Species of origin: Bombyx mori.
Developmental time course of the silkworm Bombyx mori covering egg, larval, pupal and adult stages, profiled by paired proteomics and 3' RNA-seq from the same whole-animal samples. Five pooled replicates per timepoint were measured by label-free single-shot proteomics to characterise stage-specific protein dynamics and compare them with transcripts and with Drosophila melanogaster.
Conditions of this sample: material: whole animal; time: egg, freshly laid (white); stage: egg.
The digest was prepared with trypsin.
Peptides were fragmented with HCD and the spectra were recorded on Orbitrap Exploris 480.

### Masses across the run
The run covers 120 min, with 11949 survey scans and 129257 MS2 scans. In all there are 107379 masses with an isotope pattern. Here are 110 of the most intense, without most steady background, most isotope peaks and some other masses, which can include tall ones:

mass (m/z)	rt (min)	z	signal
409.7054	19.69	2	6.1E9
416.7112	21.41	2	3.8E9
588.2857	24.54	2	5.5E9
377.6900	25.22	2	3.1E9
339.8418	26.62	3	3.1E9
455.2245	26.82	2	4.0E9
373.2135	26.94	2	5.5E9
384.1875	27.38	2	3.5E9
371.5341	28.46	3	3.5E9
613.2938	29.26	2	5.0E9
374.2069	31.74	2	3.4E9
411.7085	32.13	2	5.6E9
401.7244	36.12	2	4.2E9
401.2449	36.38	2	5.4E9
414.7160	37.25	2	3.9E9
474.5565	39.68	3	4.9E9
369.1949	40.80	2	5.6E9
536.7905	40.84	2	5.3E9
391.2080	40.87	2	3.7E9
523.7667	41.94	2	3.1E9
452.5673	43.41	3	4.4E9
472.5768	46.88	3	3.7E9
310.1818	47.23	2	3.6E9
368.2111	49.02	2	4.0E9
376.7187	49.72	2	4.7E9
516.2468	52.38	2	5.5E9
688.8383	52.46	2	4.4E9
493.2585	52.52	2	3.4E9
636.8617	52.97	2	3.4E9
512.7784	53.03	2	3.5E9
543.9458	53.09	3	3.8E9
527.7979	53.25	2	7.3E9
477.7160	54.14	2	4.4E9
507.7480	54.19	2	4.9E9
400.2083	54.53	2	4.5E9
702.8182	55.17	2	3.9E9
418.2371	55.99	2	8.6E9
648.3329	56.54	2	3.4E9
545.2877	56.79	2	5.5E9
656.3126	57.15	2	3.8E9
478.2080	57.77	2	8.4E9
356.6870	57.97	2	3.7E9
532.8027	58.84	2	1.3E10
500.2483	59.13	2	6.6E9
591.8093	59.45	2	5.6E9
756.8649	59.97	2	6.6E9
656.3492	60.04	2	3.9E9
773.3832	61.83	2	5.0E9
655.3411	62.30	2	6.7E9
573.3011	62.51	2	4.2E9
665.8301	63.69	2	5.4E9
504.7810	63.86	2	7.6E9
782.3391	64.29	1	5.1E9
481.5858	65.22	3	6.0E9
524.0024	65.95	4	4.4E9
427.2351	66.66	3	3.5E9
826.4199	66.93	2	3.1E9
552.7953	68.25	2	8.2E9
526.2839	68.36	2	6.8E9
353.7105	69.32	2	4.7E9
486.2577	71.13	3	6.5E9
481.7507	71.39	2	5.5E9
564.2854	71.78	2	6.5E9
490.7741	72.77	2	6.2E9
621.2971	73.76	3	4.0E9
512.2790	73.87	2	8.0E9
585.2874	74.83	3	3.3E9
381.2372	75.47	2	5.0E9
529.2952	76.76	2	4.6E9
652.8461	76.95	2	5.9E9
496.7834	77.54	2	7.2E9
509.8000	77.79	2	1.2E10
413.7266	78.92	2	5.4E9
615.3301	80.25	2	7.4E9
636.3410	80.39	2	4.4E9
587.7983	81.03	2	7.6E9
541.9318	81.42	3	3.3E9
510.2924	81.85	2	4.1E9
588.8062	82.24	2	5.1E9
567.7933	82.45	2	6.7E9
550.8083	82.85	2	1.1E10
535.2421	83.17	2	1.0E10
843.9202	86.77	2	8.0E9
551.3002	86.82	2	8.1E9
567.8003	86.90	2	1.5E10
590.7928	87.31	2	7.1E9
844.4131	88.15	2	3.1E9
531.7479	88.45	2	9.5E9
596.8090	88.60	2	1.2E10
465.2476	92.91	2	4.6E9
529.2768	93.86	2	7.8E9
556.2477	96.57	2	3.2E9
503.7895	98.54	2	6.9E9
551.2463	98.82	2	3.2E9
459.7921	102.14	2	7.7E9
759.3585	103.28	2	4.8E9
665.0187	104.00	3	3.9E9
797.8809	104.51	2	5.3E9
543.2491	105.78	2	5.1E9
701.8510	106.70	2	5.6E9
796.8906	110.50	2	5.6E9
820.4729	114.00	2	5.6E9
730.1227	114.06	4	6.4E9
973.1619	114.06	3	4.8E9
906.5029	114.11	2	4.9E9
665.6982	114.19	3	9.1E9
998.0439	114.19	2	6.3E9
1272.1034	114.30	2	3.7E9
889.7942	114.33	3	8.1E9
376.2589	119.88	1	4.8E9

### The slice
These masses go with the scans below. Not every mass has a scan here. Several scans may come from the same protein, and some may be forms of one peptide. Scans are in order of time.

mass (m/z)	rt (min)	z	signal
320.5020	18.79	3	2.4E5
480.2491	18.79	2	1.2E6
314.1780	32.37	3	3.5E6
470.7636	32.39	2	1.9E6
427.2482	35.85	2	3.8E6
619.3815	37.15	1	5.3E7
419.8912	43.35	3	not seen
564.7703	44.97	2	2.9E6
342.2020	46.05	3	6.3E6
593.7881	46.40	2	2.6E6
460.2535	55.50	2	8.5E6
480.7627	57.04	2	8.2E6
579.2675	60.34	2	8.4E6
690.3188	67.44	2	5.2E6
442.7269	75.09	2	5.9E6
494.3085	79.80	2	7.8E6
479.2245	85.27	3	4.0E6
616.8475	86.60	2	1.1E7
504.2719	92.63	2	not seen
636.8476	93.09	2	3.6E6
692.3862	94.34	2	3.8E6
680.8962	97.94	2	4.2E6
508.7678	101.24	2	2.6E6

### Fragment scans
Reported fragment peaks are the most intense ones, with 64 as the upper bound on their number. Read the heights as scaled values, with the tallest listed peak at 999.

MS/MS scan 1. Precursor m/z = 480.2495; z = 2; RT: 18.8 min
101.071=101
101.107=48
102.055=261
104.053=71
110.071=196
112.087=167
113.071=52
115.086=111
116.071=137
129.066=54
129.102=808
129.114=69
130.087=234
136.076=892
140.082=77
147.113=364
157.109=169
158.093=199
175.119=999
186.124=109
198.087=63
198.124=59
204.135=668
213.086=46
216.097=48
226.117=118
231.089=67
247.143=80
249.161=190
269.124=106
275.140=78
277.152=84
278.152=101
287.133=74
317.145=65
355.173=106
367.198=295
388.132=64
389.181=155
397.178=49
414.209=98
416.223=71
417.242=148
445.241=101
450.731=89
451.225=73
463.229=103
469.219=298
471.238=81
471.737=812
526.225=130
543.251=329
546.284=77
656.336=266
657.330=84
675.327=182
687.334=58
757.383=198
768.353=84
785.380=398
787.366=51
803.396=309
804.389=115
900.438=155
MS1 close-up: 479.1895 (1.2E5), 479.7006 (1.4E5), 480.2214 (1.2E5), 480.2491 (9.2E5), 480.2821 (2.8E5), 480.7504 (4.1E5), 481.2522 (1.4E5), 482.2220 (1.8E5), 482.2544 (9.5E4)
Ion assignments: {"y1": 175.119, "parent-17^2": 471.737, "b6": 785.380, "b4": 543.251, "y6": 803.396, "b5": 656.336, "Imm-E": 102.055, "y1-17": 158.093, "a6": 757.383, "y5": 675.327, "y1-18": 157.109, "Imm-R-17": 112.087, "y3": 417.242, "b4-17": 526.225, "Imm-Q": 101.071, "b3": 414.209, "y5-18": 657.330, "b6-17": 768.353, "parent-18^2": 471.238, "y4": 546.284, "y2-17": 287.133, "a1": 129.114, "b3-17": 397.178}
ID: RQEELER
Confidence: 0.99
From: Secretory carrier-associated membrane protein (A0A8R2R154)

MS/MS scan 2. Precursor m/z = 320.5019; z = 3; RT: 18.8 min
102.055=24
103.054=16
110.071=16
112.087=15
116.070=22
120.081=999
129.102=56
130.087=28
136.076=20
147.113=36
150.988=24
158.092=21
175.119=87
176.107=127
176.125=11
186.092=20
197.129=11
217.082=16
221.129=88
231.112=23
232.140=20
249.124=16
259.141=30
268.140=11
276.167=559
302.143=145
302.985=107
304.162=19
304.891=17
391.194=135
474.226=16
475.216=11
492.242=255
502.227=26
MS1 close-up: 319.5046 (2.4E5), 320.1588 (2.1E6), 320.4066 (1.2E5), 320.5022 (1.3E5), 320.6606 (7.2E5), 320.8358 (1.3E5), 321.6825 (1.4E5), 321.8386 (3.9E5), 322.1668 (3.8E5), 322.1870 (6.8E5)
Ion assignments: {"y1": 175.119, "Imm-E": 102.055, "y1-17": 158.092, "y2": 304.162, "Imm-R-17": 112.087, "b2-17": 268.140, "y1+i": 176.125}
ID: RQEELER
Confidence: 0.85
From: Secretory carrier-associated membrane protein (A0A8R2R154)

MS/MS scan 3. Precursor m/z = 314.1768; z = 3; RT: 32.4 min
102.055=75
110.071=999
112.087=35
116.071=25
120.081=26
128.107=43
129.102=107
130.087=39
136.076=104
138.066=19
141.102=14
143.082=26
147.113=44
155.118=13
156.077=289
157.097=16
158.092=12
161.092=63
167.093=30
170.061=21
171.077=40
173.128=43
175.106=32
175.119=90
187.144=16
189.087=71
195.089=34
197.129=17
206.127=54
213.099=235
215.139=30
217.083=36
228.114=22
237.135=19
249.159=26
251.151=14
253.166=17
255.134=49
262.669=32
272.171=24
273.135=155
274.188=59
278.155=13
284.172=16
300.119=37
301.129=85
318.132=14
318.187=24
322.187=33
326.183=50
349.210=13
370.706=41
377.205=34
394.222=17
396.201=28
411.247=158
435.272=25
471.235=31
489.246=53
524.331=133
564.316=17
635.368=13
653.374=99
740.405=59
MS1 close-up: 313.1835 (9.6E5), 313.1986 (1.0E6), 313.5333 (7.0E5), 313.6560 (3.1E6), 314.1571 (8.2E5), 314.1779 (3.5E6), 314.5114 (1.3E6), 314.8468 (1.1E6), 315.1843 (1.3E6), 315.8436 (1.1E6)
Ion assignments: {"Imm-H": 110.071, "y3": 411.247, "y4": 524.331, "y5": 653.374, "y1": 175.119, "Imm-E": 102.055, "int(TS)": 189.087, "int(TS-28)": 161.092, "y2": 274.188, "y6": 740.405, "y3^2": 206.127, "a2": 173.128, "y6^2": 370.706, "int(TS-18)": 171.077, "int(TSE-18)": 300.119, "int(SE)": 217.083, "Imm-R-17": 112.087, "y4^2": 262.669, "y5-18^2": 318.187, "int(HV)": 237.135, "y3-17": 394.222, "int(TSE)": 318.132, "int(IH)": 251.151, "y5-18": 635.368, "y1-17": 158.092}
ID: VTSEIHVR
Confidence: 0.90
From: DNA replication licensing factor MCM2 (A0A8R2QSX5)

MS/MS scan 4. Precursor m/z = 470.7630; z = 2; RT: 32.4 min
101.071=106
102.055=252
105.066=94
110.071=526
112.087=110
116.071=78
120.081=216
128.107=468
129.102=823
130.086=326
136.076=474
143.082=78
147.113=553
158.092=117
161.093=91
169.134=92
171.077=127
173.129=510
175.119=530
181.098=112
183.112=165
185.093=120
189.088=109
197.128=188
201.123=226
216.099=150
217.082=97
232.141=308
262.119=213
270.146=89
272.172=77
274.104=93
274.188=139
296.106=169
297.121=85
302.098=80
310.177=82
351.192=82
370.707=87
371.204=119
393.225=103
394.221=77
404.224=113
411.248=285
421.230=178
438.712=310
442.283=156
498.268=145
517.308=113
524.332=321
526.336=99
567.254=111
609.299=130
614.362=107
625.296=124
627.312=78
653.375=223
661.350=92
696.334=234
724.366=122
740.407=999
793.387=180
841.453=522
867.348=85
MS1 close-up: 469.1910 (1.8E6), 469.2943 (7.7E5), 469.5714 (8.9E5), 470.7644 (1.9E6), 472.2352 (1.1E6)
Same neutral mass as scan 3, in a different charge state and at about the same time. The peaks in common include scan 3's y1, y2, y3, y4, y5, y6 and y6^2.
Ion assignments: {"y6": 740.407, "y1": 175.119, "Imm-H": 110.071, "y7": 841.453, "a2": 173.129, "y4": 524.332, "y3": 411.248, "Imm-E": 102.055, "b2": 201.123, "y5": 653.375, "y7^2": 421.230, "b2-18": 183.112, "y2": 274.188, "y1-17": 158.092, "Imm-R-17": 112.087, "b3-18": 270.146, "y6^2": 370.707, "y3-17": 394.221}
ID: VTSEIHVR
Confidence: 0.99
From: DNA replication licensing factor MCM2 (A0A8R2QSX5)
Likely also present: M[Oxidation]PSSEFAR (2+, m/z 470.71): y3 393.225, y5 609.299, y6 696.334, y7 793.387

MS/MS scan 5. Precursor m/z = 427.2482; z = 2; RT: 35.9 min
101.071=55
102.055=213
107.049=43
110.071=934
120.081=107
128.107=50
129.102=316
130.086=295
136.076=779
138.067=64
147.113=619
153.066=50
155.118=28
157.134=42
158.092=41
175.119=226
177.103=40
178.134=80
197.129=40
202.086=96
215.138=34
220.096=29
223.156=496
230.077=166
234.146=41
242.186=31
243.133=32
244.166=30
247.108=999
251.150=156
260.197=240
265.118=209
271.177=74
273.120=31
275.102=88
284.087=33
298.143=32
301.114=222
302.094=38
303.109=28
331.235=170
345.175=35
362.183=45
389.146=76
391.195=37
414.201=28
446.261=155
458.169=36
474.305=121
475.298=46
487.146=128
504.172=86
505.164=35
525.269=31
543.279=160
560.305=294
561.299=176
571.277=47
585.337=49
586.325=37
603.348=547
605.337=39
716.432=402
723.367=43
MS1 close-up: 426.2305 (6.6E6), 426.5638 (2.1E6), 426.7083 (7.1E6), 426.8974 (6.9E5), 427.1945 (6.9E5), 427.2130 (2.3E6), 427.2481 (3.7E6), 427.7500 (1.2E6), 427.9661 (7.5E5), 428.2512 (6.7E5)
Ion assignments: {"Imm-H": 110.071, "y5": 603.348, "a2": 223.156, "y6": 716.432, "y1": 175.119, "Imm-E": 102.055, "b2": 251.150, "y4": 474.305, "y2-17": 271.177, "y5-18": 585.337, "b3-18": 362.183, "y1-17": 158.092, "y5-17": 586.325}
ID: HIESVIR
Confidence: 0.98
From: DNA replication licensing factor MCM2 (A0A8R2QSX5)

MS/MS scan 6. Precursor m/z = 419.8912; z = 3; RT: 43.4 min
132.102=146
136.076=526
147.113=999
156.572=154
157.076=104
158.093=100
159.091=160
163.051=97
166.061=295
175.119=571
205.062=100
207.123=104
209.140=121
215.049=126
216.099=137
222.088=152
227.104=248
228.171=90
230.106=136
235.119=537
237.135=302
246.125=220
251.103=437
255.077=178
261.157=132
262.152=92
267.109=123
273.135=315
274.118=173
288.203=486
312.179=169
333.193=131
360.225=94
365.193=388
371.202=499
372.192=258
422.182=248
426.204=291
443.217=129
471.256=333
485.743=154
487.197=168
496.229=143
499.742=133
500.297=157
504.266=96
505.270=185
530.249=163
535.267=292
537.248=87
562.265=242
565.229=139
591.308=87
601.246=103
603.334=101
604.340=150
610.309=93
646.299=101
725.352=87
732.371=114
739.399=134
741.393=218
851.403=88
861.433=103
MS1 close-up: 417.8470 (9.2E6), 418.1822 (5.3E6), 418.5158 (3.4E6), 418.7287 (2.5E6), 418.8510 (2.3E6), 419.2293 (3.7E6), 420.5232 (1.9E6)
Ion assignments: {"y1": 147.113, "b7^2": 426.204, "b8^2": 499.742, "b2": 267.109, "b7": 851.403}
ID: HELGREEFIK
Confidence: 0.90
From: Valine--tRNA ligase (A0A8R1WFH8)

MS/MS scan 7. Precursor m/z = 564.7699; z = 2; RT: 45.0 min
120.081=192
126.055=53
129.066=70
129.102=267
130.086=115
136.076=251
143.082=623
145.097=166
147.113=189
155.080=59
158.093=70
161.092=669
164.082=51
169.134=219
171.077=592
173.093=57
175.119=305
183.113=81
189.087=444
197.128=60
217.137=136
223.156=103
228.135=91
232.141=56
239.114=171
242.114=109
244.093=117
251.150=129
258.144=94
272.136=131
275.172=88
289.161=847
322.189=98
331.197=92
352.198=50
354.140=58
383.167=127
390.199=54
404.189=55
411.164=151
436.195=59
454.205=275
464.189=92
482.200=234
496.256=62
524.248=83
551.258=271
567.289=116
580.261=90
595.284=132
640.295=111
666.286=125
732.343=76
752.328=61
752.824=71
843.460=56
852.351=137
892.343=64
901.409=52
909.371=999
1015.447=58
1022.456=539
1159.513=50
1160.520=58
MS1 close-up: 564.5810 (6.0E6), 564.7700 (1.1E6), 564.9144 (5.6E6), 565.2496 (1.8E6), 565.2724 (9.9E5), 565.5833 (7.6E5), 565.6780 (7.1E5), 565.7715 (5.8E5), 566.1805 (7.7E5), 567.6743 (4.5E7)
Ion assignments: {"y1-18": 129.102, "Imm-Y": 136.076, "Imm-F": 120.081, "y1": 147.113, "y1-17": 130.086, "y5": 640.295, "y2-17": 258.144, "b2": 228.135, "y2": 275.172, "y8": 1015.447, "y3": 390.199, "y7": 901.409}
ID: INNFSYDQK
Confidence: 0.90
From: DNA replication licensing factor MCM2 (A0A8R2QSX5)

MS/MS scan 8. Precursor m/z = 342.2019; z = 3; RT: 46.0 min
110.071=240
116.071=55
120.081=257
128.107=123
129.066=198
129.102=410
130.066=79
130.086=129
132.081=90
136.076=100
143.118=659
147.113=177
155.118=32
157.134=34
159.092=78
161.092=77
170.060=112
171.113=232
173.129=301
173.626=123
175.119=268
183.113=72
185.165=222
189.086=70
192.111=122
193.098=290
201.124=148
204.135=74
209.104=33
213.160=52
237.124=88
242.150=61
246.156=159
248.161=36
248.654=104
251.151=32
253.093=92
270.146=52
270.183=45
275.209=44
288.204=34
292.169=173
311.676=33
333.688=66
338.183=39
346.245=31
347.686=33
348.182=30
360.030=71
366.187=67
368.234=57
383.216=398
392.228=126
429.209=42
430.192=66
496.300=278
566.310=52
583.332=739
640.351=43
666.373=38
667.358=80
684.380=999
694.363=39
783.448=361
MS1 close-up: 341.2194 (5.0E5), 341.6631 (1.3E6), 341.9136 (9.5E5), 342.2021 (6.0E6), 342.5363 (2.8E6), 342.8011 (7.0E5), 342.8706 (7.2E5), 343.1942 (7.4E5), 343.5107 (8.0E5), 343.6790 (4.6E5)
Ion assignments: {"y6": 684.380, "y5": 583.332, "int(GI-28)": 143.118, "y3": 383.216, "y7": 783.448, "int(VT-28)": 173.129, "y4": 496.300, "y1": 175.119, "Imm-H": 110.071, "int(GI)": 171.113, "int(IV-28)": 185.165, "b2": 129.066, "y5^2": 292.169, "y2": 246.156, "int(VT)": 201.124, "y7^2": 392.228, "y3^2": 192.111, "y4^2": 248.654, "y6-17": 667.358, "int(TS-28)": 161.092, "int(VT-18)": 183.113, "int(TS)": 189.086, "y3-17": 366.187, "y6-18^2": 333.688, "b3": 242.150, "y5-17": 566.310, "int(IV)": 213.160, "int(GIV)": 270.183, "int(SLH)": 338.183, "y6-18": 666.373, "int(HA)": 209.104, "int(LH)": 251.151}
ID: AGIVTSLHAR
Confidence: 0.99
From: DNA replication licensing factor MCM2 (A0A8R2QSX5)

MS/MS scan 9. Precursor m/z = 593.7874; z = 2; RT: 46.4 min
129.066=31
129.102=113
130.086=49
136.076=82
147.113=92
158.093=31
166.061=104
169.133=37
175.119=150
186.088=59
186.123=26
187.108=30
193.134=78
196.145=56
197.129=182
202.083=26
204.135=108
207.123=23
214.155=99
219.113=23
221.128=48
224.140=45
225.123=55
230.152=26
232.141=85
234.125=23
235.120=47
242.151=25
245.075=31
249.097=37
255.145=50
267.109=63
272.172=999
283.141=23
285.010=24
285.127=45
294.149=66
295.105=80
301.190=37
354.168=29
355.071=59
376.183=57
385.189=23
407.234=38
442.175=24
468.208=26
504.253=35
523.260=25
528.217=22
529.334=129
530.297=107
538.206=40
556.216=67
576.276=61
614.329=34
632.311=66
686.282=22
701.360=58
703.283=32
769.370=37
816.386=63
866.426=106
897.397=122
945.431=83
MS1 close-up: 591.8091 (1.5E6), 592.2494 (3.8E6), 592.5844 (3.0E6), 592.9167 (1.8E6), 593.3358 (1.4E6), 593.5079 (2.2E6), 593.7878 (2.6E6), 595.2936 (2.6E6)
Ion assignments: {"y2": 272.172, "y1": 175.119, "b8-18": 897.397, "a2": 214.155, "y8": 945.431, "y7": 816.386, "y6": 701.360, "b2-17": 225.123, "y2-17": 255.145, "b2-18": 224.140, "y5": 614.329, "y1-17": 158.093, "b3-17": 354.168, "b4-18": 468.208, "int(SN)": 202.083, "b2": 242.151}
ID: QLEDSNLDPR
Confidence: 0.99
From: Valine--tRNA ligase (A0A8R1WFH8)

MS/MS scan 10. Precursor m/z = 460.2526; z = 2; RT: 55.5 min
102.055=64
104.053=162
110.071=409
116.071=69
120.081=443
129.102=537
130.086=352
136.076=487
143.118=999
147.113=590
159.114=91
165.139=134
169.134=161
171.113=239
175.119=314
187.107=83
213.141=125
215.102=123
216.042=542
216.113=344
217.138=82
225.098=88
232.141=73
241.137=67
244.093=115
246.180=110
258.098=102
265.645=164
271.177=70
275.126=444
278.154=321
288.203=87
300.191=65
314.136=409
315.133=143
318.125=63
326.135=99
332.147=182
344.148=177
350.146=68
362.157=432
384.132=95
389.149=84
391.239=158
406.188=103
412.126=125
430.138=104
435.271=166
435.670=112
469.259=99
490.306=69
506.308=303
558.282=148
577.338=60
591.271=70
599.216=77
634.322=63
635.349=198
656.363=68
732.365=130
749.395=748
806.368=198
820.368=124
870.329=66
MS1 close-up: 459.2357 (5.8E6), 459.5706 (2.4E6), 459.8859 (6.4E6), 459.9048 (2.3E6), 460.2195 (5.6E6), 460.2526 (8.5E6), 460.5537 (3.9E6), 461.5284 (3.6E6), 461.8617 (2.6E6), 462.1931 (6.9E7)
Ion assignments: {"a2": 143.118, "y6": 749.395, "Imm-F": 120.081, "y1": 175.119, "y4": 506.308, "b2": 171.113, "y5": 635.349, "y3": 435.271, "int(NEA)": 315.133, "y6-17": 732.365, "y2": 288.203, "y2-17": 271.177, "Imm-E": 102.055}
ID: AVNEAFIR
Confidence: 0.99
From: Valine--tRNA ligase (A0A8R1WFH8)

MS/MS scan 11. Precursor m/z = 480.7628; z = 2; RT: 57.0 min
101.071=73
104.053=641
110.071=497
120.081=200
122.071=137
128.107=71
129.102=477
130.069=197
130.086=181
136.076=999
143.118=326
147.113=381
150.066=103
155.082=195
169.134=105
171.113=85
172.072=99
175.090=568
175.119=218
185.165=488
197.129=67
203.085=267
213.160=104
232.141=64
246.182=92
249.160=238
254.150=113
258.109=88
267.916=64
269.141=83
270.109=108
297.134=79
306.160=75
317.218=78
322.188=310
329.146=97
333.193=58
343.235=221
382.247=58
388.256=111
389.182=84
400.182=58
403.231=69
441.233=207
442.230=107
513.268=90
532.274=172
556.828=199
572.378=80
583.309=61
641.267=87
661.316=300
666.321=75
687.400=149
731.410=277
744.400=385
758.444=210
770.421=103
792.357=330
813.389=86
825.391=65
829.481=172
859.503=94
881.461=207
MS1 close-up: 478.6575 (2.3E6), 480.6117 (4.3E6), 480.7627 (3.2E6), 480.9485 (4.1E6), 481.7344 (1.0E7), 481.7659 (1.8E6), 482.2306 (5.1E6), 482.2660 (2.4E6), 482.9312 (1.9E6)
Ion assignments: {"Imm-M": 104.053, "a2": 175.090, "y1-18": 129.102, "y1": 147.113, "b2": 203.085, "y8": 758.444, "y1-17": 130.086, "y9": 829.481, "y7": 687.400, "y4": 388.256, "int(AADA)": 329.146, "y2": 246.182, "int(AAD)": 258.109, "y6": 572.378, "y3": 317.218}
ID: MAADAIAAVK
Confidence: 0.99
From: Valine--tRNA ligase (A0A8R1WFH8)

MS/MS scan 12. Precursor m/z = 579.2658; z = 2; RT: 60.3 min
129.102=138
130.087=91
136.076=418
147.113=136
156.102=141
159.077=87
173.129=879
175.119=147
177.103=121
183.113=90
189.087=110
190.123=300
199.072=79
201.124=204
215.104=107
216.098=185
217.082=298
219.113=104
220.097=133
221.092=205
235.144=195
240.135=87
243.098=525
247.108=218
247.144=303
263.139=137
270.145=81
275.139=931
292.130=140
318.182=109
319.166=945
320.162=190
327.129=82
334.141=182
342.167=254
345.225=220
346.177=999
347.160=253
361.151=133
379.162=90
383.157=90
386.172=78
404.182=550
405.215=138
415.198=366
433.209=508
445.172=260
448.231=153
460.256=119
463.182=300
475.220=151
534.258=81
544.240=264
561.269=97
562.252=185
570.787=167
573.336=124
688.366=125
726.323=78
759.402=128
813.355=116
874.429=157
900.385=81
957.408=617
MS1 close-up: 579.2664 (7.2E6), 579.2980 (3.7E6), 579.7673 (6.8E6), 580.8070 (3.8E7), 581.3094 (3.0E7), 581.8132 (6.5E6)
Ion assignments: {"a2": 173.129, "y8": 957.408, "Imm-Y": 136.076, "b2": 201.124, "y3": 448.231, "y1": 175.119, "y6": 813.355, "b2-18": 183.113, "b3-18": 240.135, "y7": 900.385, "y5": 726.323}
ID: SLGSSYDWSR
Confidence: 0.99
From: Valine--tRNA ligase (A0A8R1WFH8)

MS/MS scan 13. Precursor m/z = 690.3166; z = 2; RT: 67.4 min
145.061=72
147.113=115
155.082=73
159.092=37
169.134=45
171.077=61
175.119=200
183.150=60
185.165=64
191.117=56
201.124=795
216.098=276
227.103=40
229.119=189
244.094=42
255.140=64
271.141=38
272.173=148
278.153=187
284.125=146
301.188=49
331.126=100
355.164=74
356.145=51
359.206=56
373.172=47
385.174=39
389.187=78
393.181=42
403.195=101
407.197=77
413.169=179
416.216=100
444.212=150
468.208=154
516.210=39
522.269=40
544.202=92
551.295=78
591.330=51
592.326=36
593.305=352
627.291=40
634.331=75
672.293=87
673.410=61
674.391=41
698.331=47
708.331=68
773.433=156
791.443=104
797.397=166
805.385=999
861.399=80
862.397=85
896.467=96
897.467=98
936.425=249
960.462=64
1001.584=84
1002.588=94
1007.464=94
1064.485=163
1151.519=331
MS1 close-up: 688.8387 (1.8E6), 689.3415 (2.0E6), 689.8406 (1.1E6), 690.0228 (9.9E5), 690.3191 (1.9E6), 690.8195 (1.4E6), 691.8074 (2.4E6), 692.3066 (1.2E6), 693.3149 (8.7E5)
Ion assignments: {"y7": 805.385, "a2": 201.124, "y5": 593.305, "y11": 1151.519, "int(SGA)": 216.098, "y8": 936.425, "y1": 175.119, "b2": 229.119, "y10": 1064.485, "b5": 444.212, "y2": 272.173, "int(PDA)": 284.125, "y7^2": 403.195, "a5": 416.216, "y9": 1007.464, "b4-18": 355.164, "int(SG)": 145.061, "y6": 708.331, "y3": 359.206, "b4": 373.172, "y4": 522.269}
ID: DISGAMPDAYSPR
Confidence: 0.99
From: Valine--tRNA ligase (A0A8R1WFH8)

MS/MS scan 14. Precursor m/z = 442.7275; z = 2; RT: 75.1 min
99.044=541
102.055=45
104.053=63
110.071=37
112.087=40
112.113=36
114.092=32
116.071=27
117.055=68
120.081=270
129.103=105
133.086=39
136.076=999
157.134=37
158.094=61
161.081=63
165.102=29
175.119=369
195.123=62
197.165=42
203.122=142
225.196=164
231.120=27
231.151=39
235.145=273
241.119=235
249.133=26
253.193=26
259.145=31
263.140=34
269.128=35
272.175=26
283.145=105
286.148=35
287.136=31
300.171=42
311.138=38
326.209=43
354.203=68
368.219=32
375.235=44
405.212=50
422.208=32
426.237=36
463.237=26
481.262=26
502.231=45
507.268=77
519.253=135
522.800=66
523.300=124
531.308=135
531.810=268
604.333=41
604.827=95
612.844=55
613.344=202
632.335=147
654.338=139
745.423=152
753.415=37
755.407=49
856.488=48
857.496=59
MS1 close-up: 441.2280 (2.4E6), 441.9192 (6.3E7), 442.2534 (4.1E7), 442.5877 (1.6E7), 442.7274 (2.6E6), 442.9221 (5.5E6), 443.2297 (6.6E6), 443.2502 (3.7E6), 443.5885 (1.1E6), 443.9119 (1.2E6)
Ion assignments: {"y1": 175.119, "Imm-F": 120.081, "a2": 203.122, "y5": 654.338, "y4": 507.268, "Imm-M": 104.053, "y1-17": 158.094, "Imm-R-17": 112.087, "y2-17": 286.148, "b2": 231.120}
ID: MVFFGQR
Confidence: 0.70
From: Valine--tRNA ligase (A0A8R1WFH8), if the peptide is right

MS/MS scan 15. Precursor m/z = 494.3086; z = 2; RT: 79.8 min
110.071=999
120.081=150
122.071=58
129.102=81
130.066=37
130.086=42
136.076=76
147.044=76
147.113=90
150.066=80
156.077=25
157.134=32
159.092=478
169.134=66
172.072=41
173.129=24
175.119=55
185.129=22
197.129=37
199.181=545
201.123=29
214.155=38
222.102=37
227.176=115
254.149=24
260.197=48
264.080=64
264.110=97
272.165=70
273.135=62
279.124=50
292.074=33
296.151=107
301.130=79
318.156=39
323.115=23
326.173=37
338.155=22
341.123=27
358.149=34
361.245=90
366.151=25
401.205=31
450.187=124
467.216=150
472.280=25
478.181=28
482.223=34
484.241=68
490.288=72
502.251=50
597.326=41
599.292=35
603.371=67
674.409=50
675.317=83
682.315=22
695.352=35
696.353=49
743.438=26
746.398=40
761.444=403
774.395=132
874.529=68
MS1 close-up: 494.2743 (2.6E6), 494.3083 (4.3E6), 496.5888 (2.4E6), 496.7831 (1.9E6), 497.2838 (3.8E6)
Ion assignments: {"a2": 199.181, "y7": 761.444, "b2": 227.176, "y1": 147.113, "y3": 361.245, "y1-18": 129.102, "y4": 490.288, "y8": 874.529, "y5": 603.371, "y6": 674.409, "y2": 260.197, "y1-17": 130.086, "int(SAIE)": 401.205, "y7-18": 743.438, "y4-18": 472.280}
ID: LLSAIETLK
Confidence: 0.99
From: Valine--tRNA ligase (A0A8R1WFH8)

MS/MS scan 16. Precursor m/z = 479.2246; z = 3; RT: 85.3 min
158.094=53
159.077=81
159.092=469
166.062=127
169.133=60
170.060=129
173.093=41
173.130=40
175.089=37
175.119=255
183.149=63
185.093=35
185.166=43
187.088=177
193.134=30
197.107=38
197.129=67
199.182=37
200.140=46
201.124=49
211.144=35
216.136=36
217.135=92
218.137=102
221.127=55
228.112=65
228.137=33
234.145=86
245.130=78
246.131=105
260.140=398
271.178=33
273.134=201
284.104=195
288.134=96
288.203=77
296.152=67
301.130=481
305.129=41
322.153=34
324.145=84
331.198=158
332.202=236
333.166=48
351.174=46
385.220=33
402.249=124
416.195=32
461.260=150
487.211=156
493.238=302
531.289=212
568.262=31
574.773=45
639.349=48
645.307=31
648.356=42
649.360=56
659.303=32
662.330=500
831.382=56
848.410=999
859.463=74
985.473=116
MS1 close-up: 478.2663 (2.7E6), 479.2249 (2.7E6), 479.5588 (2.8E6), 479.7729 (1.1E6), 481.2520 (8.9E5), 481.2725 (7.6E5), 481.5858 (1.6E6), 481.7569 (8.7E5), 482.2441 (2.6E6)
Ion assignments: {"y6": 848.410, "y5": 662.330, "int(YH)": 301.130, "Imm-W": 159.092, "a2": 260.140, "y7^2": 493.238, "y1": 175.119, "y4": 531.289, "int(YH-28)": 273.134, "int(WYH)": 487.211, "y3": 402.249, "y7": 985.473, "b2": 288.134, "int(HW)": 324.145, "y2": 288.203, "int(HW-28)": 296.152, "y6-17": 831.382, "y1-17": 158.094, "int(NI-28)": 200.140, "y8^2": 574.773, "int(NI)": 228.137, "y3-17": 385.220, "y2-17": 271.178, "y6-17^2": 416.195, "y5-17": 645.307}
ID: TWYHWMENIR
Confidence: 0.99
From: Valine--tRNA ligase (A0A8R1WFH8)

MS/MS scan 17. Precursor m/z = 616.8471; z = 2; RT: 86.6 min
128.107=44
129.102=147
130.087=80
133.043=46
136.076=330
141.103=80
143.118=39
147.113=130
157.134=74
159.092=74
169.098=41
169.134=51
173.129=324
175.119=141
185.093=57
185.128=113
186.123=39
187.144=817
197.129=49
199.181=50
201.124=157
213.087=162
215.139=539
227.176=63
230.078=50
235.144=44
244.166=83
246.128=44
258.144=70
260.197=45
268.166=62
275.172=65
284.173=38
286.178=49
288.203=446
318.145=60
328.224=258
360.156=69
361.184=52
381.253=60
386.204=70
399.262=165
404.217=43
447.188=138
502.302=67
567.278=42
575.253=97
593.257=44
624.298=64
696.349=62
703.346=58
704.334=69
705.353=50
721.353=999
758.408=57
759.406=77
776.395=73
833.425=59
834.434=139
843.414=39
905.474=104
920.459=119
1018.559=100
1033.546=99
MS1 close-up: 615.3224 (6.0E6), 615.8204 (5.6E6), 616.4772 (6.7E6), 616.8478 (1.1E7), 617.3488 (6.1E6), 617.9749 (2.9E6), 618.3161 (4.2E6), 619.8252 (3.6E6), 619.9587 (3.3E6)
Ion assignments: {"y6": 721.353, "a2": 187.144, "b2": 215.139, "Imm-Y": 136.076, "b3": 328.224, "b4": 399.262, "y1-18": 129.102, "y7": 834.434, "int(PGYE)": 447.188, "y1": 147.113, "int(LA)": 185.128, "y8": 905.474, "y9": 1018.559, "y1-17": 130.087, "int(LA-28)": 157.134, "y3-18": 386.204, "y2-17": 258.144, "y2": 275.172, "y5": 624.298, "int(LL)": 227.176, "int(IPG)": 268.166, "int(PGY)": 318.145, "b4-18": 381.253, "y6-18": 703.346, "y6^2": 361.184, "int(LL-28)": 199.181, "b2-18": 197.129, "y3": 404.217, "y4": 567.278}
ID: TLLAIPGYEQK
Confidence: 0.99
From: Valine--tRNA ligase (A0A8R1WFH8)

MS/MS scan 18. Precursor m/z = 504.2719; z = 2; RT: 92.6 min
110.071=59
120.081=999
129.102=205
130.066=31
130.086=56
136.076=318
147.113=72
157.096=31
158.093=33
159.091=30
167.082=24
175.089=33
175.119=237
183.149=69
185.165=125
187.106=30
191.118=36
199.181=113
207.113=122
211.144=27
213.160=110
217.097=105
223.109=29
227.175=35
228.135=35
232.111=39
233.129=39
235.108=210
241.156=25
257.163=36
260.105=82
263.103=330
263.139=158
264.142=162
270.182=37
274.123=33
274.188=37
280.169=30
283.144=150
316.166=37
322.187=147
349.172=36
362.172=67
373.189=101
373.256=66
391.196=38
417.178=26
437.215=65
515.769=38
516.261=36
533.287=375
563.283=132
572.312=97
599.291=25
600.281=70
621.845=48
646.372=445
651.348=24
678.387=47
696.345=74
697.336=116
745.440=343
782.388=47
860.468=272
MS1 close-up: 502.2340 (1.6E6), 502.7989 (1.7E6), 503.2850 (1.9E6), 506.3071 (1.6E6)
Ion assignments: {"Imm-F": 120.081, "y5": 646.372, "y4": 533.287, "y6": 745.440, "b2": 263.103, "y7": 860.468, "y1": 175.119, "a2": 235.108, "int(VL-28)": 185.165, "int(VL)": 213.160, "int(VLC[Carbamidomethyl])": 373.189, "int(C[Carbamidomethyl]V)": 260.105, "b3": 362.172, "y3": 373.256, "int(C[Carbamidomethyl]V-28)": 232.111, "y2": 274.188, "y2-17": 257.163, "y4-17": 516.261, "int(LC[Carbamidomethyl])": 274.123, "y1-17": 158.093}
ID: FDVLC[Carbamidomethyl]VVR
Confidence: 0.99
From: DNA replication licensing factor MCM2 (A0A8R2QSX5)

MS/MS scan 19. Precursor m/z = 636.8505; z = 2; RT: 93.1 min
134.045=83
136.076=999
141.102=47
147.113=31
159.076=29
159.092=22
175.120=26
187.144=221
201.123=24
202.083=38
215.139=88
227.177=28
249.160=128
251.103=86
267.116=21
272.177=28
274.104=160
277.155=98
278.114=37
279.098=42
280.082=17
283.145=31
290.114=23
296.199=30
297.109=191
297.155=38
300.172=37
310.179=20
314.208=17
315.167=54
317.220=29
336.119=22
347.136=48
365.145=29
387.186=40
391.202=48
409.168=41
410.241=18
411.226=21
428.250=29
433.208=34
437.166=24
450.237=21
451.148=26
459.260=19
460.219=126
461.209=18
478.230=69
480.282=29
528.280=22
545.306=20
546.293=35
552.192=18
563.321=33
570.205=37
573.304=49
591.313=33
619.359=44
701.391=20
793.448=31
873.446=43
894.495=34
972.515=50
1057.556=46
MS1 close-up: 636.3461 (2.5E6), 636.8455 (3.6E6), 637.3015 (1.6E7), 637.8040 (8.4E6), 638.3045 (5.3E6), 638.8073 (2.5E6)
Ion assignments: {"Imm-Y": 136.076, "a2": 187.144, "b2": 215.139, "y9": 1057.556, "y8": 894.495, "y5-18": 591.313, "y7": 793.448, "y1": 147.113, "y3": 317.220, "y4": 480.282}
ID: TLYTALEYGLK at M+1
Confidence: 0.75
From: Valine--tRNA ligase (A0A8R1WFH8), if the peptide is right

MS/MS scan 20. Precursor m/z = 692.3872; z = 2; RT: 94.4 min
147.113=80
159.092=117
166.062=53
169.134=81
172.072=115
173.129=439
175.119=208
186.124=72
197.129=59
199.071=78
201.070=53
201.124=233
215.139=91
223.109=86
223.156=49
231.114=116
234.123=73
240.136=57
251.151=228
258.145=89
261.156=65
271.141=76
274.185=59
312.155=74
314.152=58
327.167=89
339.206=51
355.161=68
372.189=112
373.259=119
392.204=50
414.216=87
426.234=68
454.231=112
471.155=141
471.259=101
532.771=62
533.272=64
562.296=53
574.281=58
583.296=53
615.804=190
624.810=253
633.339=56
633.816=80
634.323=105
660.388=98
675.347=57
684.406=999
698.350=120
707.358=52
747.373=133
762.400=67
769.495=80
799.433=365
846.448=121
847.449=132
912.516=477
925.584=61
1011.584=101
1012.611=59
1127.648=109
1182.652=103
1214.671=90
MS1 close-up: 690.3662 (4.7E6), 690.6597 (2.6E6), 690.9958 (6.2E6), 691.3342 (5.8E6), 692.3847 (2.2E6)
Ion assignments: {"y6": 684.406, "y8": 912.516, "a2": 173.129, "y7": 799.433, "b2": 201.124, "y1": 175.119, "y3": 373.259, "int(GN)": 172.072, "b4": 372.189, "b5-17": 454.231, "y11": 1182.652, "y9": 1011.584, "b5": 471.259, "b3": 258.145, "int(PV-28)": 169.134, "int(GNV)": 271.141, "int(DPV)": 312.155, "b4-17": 355.161, "int(PV)": 197.129, "y2": 274.185, "b3-18": 240.136}
ID: SLGNVIDPVDVVR at M+1
Confidence: 0.99
From: Valine--tRNA ligase (A0A8R1WFH8)

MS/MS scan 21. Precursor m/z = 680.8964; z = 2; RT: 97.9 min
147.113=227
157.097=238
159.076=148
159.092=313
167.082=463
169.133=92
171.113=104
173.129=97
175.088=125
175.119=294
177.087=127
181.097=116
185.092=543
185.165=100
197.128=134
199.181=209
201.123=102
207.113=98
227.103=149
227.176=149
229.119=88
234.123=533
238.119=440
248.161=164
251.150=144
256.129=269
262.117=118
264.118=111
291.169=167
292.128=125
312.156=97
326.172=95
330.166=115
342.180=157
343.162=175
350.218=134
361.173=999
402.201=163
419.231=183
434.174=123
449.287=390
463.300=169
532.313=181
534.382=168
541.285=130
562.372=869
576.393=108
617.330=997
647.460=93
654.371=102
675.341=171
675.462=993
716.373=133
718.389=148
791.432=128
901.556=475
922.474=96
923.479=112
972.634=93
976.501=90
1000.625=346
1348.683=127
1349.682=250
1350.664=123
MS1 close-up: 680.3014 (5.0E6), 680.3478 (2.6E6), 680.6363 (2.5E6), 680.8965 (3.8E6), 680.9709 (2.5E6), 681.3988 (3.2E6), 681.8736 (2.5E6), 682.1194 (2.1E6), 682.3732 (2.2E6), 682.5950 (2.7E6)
Ion assignments: {"y4": 361.173, "b6": 675.462, "b5": 562.372, "b8": 901.556, "int(PSA-18)": 238.119, "b4": 449.287, "b9": 1000.625, "int(PSA)": 256.129, "y4-18": 343.162, "int(IVHL)": 463.300, "y2-18": 159.076, "int(IVH)": 350.218, "y2": 177.087, "y3": 264.118, "a2": 185.165, "int(PEV)": 326.172, "a6": 647.460}
ID: VIVHLLPEVPSAS
Confidence: 0.98
From: DNA replication licensing factor MCM2 (A0A8R2QSX5)

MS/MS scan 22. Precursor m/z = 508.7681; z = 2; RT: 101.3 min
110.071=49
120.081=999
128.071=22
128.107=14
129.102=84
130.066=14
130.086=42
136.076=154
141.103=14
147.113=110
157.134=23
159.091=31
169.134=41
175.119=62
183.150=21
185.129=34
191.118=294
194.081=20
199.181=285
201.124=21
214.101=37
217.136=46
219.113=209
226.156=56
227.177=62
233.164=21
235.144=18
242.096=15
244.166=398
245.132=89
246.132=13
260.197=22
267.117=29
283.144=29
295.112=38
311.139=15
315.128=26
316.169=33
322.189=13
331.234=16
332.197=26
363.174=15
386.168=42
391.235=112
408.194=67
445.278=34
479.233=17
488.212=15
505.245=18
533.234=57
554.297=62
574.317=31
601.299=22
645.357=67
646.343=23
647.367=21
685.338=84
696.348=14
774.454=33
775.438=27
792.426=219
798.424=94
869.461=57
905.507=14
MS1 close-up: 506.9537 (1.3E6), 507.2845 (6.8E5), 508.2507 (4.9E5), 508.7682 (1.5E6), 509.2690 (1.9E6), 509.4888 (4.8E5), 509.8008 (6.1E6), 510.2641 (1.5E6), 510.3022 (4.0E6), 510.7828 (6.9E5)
Ion assignments: {"Imm-F": 120.081, "y2": 244.166, "a2": 191.118, "b2": 219.113, "Imm-Y": 136.076, "y3": 391.235, "y1": 147.113, "y6": 798.424, "int(LM)": 245.132, "y1-18": 129.102, "y5": 685.338, "int(LMY)": 408.194, "y4": 554.297, "y7": 869.461, "y2-18": 226.156, "int(LM-28)": 217.136, "y1-17": 130.086, "int(MY)": 295.112, "int(AL)": 185.129, "int(ALM)": 316.169, "int(MY-28)": 267.117, "int(YF-28)": 283.144, "b3": 332.197, "int(AL-28)": 157.134, "int(ALMY)": 479.233, "int(YF)": 311.139}
ID: FALMYFPK
Confidence: 0.99
From: Valine--tRNA ligase (A0A8R1WFH8)

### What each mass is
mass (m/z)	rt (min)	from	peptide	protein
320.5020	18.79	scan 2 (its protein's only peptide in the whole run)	RQEELER	Secretory carrier-associated membrane protein (A0A8R2R154) (rests on one peptide)
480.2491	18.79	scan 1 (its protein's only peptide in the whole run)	RQEELER	Secretory carrier-associated membrane protein (A0A8R2R154) (rests on one peptide)
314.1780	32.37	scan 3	VTSEIHVR	DNA replication licensing factor MCM2 (A0A8R2QSX5)
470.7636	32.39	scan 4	VTSEIHVR	DNA replication licensing factor MCM2 (A0A8R2QSX5)
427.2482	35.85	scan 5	HIESVIR	DNA replication licensing factor MCM2 (A0A8R2QSX5)
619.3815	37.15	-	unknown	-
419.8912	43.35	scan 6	HELGREEFIK	Valine--tRNA ligase (A0A8R1WFH8)
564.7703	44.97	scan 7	INNFSYDQK	DNA replication licensing factor MCM2 (A0A8R2QSX5)
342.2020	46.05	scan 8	AGIVTSLHAR	DNA replication licensing factor MCM2 (A0A8R2QSX5)
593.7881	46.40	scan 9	QLEDSNLDPR	Valine--tRNA ligase (A0A8R1WFH8)
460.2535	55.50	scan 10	AVNEAFIR	Valine--tRNA ligase (A0A8R1WFH8)
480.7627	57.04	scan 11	MAADAIAAVK	Valine--tRNA ligase (A0A8R1WFH8)
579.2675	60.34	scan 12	SLGSSYDWSR	Valine--tRNA ligase (A0A8R1WFH8)
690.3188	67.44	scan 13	DISGAMPDAYSPR	Valine--tRNA ligase (A0A8R1WFH8)
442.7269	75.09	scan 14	MVFFGQR (uncertain)	Valine--tRNA ligase (A0A8R1WFH8), if the peptide is right
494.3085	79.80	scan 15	LLSAIETLK	Valine--tRNA ligase (A0A8R1WFH8)
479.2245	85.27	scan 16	TWYHWMENIR	Valine--tRNA ligase (A0A8R1WFH8)
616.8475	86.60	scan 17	TLLAIPGYEQK	Valine--tRNA ligase (A0A8R1WFH8)
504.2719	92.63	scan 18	FDVLC[Carbamidomethyl]VVR	DNA replication licensing factor MCM2 (A0A8R2QSX5)
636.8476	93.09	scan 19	TLYTALEYGLK at M+1 (uncertain)	Valine--tRNA ligase (A0A8R1WFH8), if the peptide is right
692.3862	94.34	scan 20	SLGNVIDPVDVVR at M+1	Valine--tRNA ligase (A0A8R1WFH8)
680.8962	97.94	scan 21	VIVHLLPEVPSAS	DNA replication licensing factor MCM2 (A0A8R2QSX5)
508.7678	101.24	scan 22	FALMYFPK	Valine--tRNA ligase (A0A8R1WFH8)

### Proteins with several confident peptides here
- Scans 3, 4, 5, 7, 8, 18 and 21: 6 peptides of DNA replication licensing factor MCM2 (A0A8R2QSX5). These scans cover residues 255-262, 592-601, 635-642, 735-741, 857-865 and 868-880 of its 880 residues.
- Scans 6, 9, 10, 11, 12, 13, 15, 16, 17, 20 and 22: 11 peptides of Valine--tRNA ligase (A0A8R1WFH8). These scans cover residues 77-89, 191-200, 219-228, 240-247, 285-295, 469-478, 492-501, 646-658, 668-677, 738-745 and 1028-1036 of its 1038 residues. Scans 14 and 19 may belong here too.